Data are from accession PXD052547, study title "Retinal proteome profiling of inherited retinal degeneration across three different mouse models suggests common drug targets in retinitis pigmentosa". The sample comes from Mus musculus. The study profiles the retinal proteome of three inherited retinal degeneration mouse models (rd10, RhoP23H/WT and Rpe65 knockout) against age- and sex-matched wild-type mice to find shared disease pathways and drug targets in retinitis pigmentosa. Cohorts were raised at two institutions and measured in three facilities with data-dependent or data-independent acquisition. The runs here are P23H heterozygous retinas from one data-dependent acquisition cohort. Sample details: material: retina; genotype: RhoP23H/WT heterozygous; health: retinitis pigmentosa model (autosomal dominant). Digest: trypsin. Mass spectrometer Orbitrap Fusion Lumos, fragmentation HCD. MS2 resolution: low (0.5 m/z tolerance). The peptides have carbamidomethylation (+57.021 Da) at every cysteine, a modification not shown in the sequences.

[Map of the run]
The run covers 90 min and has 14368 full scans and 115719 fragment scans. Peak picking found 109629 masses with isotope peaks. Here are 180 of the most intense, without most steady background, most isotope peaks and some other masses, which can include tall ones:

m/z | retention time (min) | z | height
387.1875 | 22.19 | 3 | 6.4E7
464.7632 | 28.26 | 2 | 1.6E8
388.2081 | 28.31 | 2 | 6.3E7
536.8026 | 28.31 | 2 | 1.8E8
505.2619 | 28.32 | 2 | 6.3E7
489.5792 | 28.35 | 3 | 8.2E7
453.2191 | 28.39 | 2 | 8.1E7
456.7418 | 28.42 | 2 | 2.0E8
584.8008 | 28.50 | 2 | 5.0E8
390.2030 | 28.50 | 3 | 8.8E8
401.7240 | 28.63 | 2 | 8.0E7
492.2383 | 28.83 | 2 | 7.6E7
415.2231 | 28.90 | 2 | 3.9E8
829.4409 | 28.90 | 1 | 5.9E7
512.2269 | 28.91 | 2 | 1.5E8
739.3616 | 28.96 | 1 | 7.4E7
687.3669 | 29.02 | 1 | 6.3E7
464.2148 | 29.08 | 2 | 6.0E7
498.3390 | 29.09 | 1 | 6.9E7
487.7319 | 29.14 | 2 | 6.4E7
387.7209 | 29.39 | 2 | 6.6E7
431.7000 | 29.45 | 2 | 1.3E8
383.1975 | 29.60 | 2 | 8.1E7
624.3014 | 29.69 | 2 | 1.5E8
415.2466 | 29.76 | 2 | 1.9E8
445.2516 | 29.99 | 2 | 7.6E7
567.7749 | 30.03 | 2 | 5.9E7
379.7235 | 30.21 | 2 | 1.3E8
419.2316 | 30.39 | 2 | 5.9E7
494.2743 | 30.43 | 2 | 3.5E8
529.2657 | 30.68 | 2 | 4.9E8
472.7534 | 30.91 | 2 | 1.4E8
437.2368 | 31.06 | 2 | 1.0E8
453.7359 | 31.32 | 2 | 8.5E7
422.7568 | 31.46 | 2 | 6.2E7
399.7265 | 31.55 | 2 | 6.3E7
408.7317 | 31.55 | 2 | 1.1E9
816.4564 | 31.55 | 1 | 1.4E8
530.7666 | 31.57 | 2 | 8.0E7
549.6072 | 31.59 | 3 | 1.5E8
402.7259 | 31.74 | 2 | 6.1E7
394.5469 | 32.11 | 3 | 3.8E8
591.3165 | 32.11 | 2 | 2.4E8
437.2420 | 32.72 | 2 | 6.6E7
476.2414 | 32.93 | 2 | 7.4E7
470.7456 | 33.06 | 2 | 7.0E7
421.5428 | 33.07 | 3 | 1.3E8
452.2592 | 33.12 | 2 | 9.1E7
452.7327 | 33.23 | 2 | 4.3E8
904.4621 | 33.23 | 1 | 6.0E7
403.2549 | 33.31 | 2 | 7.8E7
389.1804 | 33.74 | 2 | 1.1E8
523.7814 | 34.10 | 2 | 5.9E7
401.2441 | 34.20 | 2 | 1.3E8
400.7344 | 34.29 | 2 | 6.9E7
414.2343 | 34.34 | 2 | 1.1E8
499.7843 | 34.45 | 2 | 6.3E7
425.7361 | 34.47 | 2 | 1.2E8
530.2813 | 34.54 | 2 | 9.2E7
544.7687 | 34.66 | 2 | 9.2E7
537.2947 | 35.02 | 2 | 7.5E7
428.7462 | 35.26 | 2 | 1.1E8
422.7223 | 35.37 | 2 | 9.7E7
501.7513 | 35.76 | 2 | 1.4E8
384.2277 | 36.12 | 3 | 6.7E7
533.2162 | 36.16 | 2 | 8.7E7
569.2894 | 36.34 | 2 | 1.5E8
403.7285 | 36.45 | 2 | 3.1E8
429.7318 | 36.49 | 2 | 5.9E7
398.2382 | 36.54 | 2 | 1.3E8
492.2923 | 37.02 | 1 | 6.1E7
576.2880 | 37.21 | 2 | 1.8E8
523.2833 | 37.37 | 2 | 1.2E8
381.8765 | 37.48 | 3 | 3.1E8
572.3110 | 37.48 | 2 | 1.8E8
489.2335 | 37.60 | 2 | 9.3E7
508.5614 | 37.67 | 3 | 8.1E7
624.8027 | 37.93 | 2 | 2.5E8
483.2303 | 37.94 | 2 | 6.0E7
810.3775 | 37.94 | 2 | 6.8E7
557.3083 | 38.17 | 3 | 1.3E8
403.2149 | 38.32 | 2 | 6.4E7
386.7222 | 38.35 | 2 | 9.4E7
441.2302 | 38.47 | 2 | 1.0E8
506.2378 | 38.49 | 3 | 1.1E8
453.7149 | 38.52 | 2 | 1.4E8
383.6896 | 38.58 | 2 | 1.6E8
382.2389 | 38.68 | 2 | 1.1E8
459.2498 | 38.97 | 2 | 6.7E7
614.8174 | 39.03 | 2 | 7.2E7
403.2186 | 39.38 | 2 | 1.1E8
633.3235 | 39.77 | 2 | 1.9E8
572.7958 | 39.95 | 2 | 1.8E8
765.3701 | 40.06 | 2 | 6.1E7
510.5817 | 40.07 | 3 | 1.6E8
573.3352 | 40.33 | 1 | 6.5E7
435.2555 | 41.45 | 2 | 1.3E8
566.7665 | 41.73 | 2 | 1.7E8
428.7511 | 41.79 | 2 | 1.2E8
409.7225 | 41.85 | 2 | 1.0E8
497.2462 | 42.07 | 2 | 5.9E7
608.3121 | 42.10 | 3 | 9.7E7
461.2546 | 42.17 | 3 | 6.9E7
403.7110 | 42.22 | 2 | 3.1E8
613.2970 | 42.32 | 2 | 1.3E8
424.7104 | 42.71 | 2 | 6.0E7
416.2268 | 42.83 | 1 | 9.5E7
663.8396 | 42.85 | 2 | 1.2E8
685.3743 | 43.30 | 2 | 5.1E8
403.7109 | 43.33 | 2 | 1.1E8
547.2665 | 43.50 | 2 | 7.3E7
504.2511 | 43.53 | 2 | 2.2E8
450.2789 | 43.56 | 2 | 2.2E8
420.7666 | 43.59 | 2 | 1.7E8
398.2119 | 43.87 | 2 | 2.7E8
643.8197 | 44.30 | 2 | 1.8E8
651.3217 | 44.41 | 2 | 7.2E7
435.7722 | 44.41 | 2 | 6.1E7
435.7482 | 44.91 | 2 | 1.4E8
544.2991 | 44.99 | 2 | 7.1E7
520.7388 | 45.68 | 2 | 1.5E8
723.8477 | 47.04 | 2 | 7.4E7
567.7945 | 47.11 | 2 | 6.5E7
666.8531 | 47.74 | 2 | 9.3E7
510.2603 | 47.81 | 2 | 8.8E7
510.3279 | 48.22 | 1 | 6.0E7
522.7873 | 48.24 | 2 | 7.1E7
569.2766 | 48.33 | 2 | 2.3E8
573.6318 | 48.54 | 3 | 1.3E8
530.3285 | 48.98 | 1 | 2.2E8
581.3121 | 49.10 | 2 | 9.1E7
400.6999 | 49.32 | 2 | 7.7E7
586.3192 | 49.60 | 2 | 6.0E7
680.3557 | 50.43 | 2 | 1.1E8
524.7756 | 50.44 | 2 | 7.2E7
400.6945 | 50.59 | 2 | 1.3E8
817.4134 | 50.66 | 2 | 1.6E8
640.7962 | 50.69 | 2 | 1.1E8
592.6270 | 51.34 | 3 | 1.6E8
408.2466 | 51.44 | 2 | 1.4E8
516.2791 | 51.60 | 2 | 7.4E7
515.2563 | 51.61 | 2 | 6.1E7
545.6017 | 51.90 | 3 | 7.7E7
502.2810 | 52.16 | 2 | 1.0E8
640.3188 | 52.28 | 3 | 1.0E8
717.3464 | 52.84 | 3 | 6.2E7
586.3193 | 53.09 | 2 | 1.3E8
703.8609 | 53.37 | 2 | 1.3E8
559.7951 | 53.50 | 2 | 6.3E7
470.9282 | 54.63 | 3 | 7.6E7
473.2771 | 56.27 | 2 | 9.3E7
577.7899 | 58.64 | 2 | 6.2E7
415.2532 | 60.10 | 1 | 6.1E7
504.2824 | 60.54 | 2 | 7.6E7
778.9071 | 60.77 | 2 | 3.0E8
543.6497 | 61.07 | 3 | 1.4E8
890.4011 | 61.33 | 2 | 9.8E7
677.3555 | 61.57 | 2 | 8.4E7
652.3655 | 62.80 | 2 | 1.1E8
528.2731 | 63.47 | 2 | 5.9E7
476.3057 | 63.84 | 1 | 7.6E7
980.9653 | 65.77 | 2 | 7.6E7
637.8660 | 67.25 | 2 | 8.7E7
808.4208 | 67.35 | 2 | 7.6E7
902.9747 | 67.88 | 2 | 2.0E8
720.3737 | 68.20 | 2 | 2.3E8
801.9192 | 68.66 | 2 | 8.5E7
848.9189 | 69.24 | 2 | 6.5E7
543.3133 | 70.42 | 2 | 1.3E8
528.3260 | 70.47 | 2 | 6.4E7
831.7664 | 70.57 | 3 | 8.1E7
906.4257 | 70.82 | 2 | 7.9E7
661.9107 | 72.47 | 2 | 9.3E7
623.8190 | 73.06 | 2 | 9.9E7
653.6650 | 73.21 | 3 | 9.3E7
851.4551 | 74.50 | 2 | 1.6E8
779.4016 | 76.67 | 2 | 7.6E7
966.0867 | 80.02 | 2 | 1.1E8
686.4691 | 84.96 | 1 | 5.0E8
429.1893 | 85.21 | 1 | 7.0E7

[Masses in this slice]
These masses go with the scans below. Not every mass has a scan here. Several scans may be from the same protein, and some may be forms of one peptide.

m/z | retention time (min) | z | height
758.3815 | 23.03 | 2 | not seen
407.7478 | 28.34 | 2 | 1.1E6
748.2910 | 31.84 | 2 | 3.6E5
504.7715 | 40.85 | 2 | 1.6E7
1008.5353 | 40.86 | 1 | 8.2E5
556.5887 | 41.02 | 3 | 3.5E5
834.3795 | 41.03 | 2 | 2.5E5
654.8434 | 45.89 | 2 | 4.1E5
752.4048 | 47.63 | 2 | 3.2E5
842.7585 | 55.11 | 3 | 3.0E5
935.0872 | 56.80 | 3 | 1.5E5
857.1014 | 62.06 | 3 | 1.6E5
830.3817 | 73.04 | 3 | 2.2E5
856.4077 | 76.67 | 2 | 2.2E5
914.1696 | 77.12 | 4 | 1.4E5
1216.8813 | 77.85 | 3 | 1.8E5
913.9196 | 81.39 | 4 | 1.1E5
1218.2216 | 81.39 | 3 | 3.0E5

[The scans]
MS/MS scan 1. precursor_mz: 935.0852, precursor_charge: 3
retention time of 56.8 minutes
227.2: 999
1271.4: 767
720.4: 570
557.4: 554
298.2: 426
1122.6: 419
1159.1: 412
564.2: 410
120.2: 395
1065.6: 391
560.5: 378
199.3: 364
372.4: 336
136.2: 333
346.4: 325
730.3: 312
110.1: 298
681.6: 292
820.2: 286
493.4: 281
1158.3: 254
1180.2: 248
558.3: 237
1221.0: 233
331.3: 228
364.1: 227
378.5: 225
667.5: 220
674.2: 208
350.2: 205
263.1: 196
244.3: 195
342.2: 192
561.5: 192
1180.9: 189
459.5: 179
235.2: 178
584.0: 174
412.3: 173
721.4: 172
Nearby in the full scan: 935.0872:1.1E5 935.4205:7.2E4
Fragment ions: no assignments
Call: no peptide assigned

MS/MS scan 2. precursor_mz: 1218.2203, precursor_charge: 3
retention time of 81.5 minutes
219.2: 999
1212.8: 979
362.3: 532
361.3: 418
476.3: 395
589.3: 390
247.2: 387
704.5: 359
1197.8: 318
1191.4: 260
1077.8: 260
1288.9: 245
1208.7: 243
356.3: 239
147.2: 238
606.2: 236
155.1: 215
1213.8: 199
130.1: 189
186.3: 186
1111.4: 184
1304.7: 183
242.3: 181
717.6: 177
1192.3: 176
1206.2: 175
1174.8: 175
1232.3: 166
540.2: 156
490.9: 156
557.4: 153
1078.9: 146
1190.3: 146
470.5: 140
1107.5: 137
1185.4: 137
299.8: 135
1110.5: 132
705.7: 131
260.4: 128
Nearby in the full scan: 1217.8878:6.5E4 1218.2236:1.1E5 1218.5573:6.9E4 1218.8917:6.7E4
Fragment ions:
y1	147.2
y2	260.4
y3	361.3
y4	476.3
y5	589.3
y6	704.5
y9	1077.8
y11	1304.7
y21^2+	1208.7
b2	247.2
b3	362.3
b5	606.2
b9	1107.5
b19^2+	1110.5
b20^2+	1174.8
y1-17	130.1
y2-18	242.3
a2	219.2
y9 13C	1078.9
Call: M(ox)VDEDQDEEEEKDSILGQLQNLQNMDLDTIK via the M+1 peak 0.75
From: Complexin-4 (Cplx4, Q80WM3), if the peptide is right

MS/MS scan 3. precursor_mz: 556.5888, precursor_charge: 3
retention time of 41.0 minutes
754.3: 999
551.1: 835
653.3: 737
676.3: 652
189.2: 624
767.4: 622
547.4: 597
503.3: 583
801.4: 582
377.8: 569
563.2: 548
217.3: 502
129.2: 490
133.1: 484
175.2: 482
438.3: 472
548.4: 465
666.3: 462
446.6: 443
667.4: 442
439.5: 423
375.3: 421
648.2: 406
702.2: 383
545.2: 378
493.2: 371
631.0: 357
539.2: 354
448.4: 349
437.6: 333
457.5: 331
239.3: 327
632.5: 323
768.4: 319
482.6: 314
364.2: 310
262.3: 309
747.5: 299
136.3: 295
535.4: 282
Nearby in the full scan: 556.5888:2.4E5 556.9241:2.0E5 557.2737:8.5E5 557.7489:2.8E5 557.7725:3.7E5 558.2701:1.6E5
Fragment ions:
y3	364.2
y4	493.2
y5	653.3
y6	754.3
y13^2+	747.5
b2	175.2
b8	801.4
Y immonium	136.3
Call: SSGIHYGVITCEGCK 0.99
From: Nuclear receptor ROR-beta (Rorb, Q8R1B8) (or a close relative)

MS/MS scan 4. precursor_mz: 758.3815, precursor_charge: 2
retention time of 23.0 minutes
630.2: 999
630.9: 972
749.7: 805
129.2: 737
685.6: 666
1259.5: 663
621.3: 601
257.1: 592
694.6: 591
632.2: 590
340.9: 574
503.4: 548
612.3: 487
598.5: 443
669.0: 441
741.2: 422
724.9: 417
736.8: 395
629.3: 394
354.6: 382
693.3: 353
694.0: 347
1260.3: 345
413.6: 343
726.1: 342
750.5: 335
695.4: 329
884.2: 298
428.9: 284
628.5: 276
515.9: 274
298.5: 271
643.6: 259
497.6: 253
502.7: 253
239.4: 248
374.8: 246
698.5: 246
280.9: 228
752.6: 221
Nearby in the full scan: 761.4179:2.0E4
Fragment ions:
y5	612.3
y8	884.2
y11	1259.5
y11^2+	630.2
y12^2+	694.6
b2	257.1
b5	632.2
prec-18^2+	749.7
Call: KKPYDSANAQHEK 0.99
From: ELMO domain-containing protein 2 (Elmod2, Q8BGF6)

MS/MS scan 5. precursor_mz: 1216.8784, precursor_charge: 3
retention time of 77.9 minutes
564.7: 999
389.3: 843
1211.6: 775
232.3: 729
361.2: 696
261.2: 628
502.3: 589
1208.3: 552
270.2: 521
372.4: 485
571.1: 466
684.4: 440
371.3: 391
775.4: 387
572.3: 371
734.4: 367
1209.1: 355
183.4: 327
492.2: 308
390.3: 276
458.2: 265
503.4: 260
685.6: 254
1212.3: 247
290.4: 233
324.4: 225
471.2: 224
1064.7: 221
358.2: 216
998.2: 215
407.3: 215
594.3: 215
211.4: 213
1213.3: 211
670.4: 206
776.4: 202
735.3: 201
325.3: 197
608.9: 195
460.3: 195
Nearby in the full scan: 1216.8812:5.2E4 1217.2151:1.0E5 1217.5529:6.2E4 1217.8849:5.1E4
Fragment ions:
y2	261.2
y3	389.3
y4	502.3
y6	775.4
y21^2+	1208.3
b2	232.3
b3	361.2
b4	458.2
b5	571.1
b6	684.4
y3-18	371.3
b17-18^2+	998.2
y3 13C	390.3
y4 13C	503.4
y6 13C	776.4
Call: ACEPIIQNFCHDVADNQIDSGDLMECLIQNK via the M+1 peak 0.75
From: Golgi apparatus protein 1 (Glg1, Q61543), if the peptide is right

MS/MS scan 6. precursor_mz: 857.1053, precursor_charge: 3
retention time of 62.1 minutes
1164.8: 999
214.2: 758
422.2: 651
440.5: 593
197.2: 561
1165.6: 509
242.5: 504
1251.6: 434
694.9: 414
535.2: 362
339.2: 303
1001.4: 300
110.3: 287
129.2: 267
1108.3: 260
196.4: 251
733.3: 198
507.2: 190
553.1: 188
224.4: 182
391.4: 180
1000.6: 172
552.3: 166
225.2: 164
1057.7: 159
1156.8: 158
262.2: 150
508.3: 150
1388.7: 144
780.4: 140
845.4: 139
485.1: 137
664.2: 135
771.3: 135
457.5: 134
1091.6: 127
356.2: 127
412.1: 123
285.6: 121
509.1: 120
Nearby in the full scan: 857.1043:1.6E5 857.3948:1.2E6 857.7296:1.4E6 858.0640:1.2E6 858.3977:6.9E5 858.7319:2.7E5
Fragment ions: no assignments
Call: none found

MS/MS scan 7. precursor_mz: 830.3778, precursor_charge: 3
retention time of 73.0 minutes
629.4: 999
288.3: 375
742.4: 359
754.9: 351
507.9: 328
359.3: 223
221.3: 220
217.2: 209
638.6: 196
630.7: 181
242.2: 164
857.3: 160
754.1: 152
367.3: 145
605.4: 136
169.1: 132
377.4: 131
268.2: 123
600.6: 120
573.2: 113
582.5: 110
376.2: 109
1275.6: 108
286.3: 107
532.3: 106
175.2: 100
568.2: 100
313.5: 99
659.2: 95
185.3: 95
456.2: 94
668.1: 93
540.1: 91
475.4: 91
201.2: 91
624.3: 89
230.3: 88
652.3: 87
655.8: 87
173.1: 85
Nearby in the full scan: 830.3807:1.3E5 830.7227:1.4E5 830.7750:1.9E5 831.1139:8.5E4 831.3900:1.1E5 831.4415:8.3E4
Fragment ions:
y1	175.2
y2	288.3
y4	532.3
y5	629.4
y6	742.4
y7	857.3
b2	217.2
b11^2+	624.3
b12^2+	652.3
Call: SEMDETQIQLAGDDVDLPEDLR 0.90
From: Complexin-4 (Cplx4, Q80WM3)

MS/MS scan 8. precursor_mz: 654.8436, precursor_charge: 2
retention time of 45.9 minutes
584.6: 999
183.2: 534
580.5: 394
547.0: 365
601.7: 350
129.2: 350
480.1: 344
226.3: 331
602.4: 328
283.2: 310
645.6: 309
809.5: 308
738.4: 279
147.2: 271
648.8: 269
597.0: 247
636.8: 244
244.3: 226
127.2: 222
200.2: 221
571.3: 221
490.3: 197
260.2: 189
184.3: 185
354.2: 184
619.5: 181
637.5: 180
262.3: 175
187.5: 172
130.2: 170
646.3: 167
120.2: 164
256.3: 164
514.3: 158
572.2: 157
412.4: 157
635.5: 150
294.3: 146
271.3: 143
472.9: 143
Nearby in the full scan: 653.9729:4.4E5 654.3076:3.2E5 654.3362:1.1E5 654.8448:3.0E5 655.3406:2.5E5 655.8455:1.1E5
Fragment ions:
y1	147.2
y2	260.2
y4	490.3
y5	637.5
y6	738.4
y7	809.5
b5	571.3
y1-18	129.2
b2-18	283.2
b3-18	354.2
prec-18^2+	645.6
F immonium	120.2
Call: EK(carb)AQATFTEIK 0.90
From: Complexin-4 (Cplx4, Q80WM3)

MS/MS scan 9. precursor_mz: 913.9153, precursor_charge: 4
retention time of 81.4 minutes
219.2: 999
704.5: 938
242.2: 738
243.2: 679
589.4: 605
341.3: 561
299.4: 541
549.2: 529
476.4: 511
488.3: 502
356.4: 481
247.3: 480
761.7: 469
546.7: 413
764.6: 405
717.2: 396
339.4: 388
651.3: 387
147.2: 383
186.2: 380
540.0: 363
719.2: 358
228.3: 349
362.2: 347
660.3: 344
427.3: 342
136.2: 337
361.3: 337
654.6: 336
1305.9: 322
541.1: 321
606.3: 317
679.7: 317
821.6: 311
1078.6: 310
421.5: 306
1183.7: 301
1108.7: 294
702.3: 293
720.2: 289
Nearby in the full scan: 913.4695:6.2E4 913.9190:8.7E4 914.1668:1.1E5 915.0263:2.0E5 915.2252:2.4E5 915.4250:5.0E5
Fragment ions:
y1	147.2
y3	361.3
y4	476.4
y5	589.4
y6	704.5
y9	1078.6
y9^2+	540.0
b3	362.2
b5	606.3
a2	219.2
Call: M(ox)VDEDQDEEEEKDSILGQLQNLQN(deam)MDLDTIK 0.35 / M(ox)VDEDQDEEEEKDSILGQLQNLQ(deam)NMDLDTIK 0.30 / M(ox)VDEDQDEEEEKDSILGQLQN(deam)LQNMDLDTIK 0.10
Localization is not certain.
From: Complexin-4 (Cplx4, Q80WM3), if the peptide is right

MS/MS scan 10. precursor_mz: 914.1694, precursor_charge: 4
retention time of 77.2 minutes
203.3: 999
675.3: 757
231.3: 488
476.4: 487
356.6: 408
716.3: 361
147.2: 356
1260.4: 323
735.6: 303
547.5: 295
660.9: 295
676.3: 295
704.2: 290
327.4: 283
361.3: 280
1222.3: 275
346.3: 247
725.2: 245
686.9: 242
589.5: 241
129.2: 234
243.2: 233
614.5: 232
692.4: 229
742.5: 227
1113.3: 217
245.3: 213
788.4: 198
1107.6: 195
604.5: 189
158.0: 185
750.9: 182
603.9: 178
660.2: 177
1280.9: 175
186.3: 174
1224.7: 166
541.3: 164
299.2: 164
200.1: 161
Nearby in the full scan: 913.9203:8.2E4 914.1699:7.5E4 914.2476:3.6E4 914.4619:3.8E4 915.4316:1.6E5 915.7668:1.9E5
Fragment ions:
y1	147.2
y3	361.3
y4	476.4
y5	589.5
y9^2+	547.5
y10^2+	603.9
y11^2+	660.9
y12^2+	725.2
b2	231.3
b3	346.3
b11^2+	675.3
y1-18	129.2
y2-17	243.2
a2	203.3
Call: MVDEDQDEEEEKDSILGQLQNLQNM(ox)DLDTIK via the M+2 peak 0.70 / MVDEDQDEEEEKDSILGQLQN(deam)LQNM(ox)DLDTIK via the M+1 peak 0.05
A deamidated peptide is hard to tell from a heavier isotope of the unmodified one.
From: Complexin-4 (Cplx4, Q80WM3), if the peptide is right

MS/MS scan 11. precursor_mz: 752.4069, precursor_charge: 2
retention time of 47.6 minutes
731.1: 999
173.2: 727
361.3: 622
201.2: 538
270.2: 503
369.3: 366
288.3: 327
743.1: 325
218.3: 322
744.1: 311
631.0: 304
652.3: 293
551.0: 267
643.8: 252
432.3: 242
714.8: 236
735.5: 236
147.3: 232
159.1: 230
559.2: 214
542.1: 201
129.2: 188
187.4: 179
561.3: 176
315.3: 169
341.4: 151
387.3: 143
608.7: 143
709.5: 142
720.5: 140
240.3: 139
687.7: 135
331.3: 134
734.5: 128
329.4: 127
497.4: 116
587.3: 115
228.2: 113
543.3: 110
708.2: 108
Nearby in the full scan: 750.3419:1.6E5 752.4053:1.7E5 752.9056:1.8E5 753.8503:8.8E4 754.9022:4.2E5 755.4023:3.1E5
Fragment ions:
y1	147.3
y2	218.3
y3	331.3
y4	432.3
y5	561.3
b2	201.2
b3	288.3
b4	387.3
y1-18	129.2
y5-18	543.3
b3-18	270.2
b4-18	369.3
b5-18	497.4
a2	173.2
prec-18^2+	743.1
Call: SISVQQEK(carb)ETIAK 0.80
From: ATP synthase peripheral stalk subunit b, mitochondrial (Atp5pb, Q9CQQ7), if the peptide is right

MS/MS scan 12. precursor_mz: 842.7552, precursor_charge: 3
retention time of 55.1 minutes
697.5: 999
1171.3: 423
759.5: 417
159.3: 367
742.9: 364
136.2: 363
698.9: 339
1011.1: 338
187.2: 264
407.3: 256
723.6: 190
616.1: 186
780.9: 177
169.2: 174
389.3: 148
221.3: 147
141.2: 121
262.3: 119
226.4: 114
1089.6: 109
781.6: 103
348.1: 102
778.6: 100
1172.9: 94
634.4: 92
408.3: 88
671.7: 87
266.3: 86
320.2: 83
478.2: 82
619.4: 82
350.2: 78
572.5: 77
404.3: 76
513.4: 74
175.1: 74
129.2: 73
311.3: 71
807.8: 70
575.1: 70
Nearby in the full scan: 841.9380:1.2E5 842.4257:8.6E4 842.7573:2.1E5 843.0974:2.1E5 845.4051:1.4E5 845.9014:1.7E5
Fragment ions:
y1	175.1
y4	513.4
y6	697.5
y10^2+	572.5
y11^2+	616.1
y13^2+	723.6
y18^2+	1011.1
y21^3+	780.9
b2	187.2
b3	350.2
b4	407.3
b2-18	169.2
b4-18	389.3
b15-18^2+	781.6
a2	159.3
Y immonium	136.2
b4 13C	408.3
Call: SVYGVTDETQ(deam)SQSPVHIPSQPIR 0.40 / SVYGVTDETQSQ(deam)SPVHIPSQPIR 0.40 / SVYGVTDETQSQSPVHIPSQPIR via the M+1 peak 0.05
From: Regulator of G-protein signaling 6 (Rgs6, Q9Z2H2)

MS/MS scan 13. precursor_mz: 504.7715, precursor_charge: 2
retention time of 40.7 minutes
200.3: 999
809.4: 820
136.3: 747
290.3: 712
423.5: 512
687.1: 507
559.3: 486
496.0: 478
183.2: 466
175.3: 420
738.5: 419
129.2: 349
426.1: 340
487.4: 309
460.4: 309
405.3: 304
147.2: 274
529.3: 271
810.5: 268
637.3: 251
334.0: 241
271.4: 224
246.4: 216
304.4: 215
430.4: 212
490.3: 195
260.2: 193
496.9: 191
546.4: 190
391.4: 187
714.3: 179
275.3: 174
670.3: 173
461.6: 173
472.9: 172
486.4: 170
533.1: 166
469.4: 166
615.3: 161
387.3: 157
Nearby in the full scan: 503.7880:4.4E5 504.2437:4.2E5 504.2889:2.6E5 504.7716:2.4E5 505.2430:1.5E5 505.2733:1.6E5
Compared with scan 8, this peptide measures about 300.14 Da lighter. The peaks in common include scan 8's y1, y2, y4, y5, y6 and y7. Shifted by that mass: that scan's b5 to 271.4 (b3 here).
Fragment ions:
y1	147.2
y2	260.2
y4	490.3
y5	637.3
y6	738.5
y7	809.4
y7^2+	405.3
y8^2+	469.4
b2	200.3
b3	271.4
y1-18	129.2
b2-17	183.2
prec-18^2+	496.0
y7 13C	810.5
Call: AQATFTEIK 0.99
From: Complexin-4 (Cplx4, Q80WM3)

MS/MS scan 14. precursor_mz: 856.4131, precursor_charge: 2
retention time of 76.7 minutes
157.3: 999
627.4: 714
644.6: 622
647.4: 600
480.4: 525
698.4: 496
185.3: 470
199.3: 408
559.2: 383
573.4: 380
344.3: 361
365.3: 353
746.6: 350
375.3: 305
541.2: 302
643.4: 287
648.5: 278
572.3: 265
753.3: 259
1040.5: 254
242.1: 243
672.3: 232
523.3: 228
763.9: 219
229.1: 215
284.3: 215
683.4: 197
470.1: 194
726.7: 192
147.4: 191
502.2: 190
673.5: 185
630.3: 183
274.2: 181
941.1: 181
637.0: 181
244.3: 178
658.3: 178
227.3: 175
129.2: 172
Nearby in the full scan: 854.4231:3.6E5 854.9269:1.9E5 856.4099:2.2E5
Fragment ions:
y1	147.4
y3	365.3
y4	480.4
y5	627.4
y6	698.4
y9	1040.5
b2	185.3
b3	242.1
b6	559.2
b7	672.3
y1-18	129.2
y12-18^2+	683.4
b6-18	541.2
a2	157.3
Call: ALGSDDLVNEAFDFAK 0.99
From: Nuclear receptor ROR-beta (Rorb, Q8R1B8)

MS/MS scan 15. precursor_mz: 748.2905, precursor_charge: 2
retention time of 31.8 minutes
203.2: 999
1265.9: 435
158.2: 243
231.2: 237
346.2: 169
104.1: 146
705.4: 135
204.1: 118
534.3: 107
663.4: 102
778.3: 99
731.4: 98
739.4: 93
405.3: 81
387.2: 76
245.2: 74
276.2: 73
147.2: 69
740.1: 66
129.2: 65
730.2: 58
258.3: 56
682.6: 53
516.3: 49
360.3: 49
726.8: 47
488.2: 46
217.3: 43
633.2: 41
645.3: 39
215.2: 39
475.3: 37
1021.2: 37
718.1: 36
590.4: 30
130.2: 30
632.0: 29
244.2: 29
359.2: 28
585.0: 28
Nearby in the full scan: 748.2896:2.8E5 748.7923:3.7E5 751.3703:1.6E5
Fragment ions:
y1	147.2
y2	276.2
y3	405.3
y4	534.3
y5	663.4
y6	778.3
y10^2+	633.2
b2	231.2
b3	346.2
b4	475.3
b5	590.4
y1-18	129.2
y2-18	258.3
y3-18	387.2
y4-18	516.3
y5-18	645.3
a2	203.2
prec-18^2+	739.4
Call: MVDEDQDEEEEK 0.99
From: Complexin-4 (Cplx4, Q80WM3)

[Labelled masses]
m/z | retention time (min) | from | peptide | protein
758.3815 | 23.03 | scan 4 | KKPYDSANAQHEK | Elmod2
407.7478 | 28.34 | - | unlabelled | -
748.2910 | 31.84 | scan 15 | MVDEDQDEEEEK | Cplx4
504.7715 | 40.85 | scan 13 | AQATFTEIK | Cplx4
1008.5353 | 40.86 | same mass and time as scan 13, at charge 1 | AQATFTEIK | Cplx4
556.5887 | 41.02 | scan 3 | SSGIHYGVITCEGCK | Rorb (or a close relative)
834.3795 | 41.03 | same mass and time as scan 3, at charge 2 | SSGIHYGVITCEGCK | Rorb (or a close relative)
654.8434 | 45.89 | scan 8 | EK(carb)AQATFTEIK | Cplx4
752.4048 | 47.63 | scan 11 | SISVQQEK(carb)ETIAK (uncertain) | Atp5pb, if the peptide is right
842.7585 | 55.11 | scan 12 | SVYGVTDETQ(deam)SQSPVHIPSQPIR (modification uncertain) | Rgs6
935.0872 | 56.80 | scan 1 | unlabelled | -
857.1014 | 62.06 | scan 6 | unlabelled | -
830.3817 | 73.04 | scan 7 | SEMDETQIQLAGDDVDLPEDLR | Cplx4
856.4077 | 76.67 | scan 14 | ALGSDDLVNEAFDFAK | Rorb
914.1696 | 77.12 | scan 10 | MVDEDQDEEEEKDSILGQLQNLQNM(ox)DLDTIK via the M+2 peak (uncertain) | Cplx4, if the peptide is right
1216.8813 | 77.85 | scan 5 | ACEPIIQNFCHDVADNQIDSGDLMECLIQNK via the M+1 peak (uncertain) | Glg1, if the peptide is right
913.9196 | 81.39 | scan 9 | M(ox)VDEDQDEEEEKDSILGQLQNLQN(deam)MDLDTIK (only a guess) | Cplx4, if the peptide is right
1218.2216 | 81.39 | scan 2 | M(ox)VDEDQDEEEEKDSILGQLQNLQNMDLDTIK via the M+1 peak (uncertain) | Cplx4, if the peptide is right

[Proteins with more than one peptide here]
- Scans 3 and 14: 2 peptides of Nuclear receptor ROR-beta (Rorb, Q8R1B8). These scans cover residues 28-42 and 343-358 of its 470 residues. 1 of the peptides could also come from a close relative.
- Scans 7, 8, 13 and 15: 4 peptides of Complexin-4 (Cplx4, Q80WM3). These scans cover residues 86-107, 109-120 and 140-150 of its 160 residues. Scans 2, 9 and 10 may belong here too.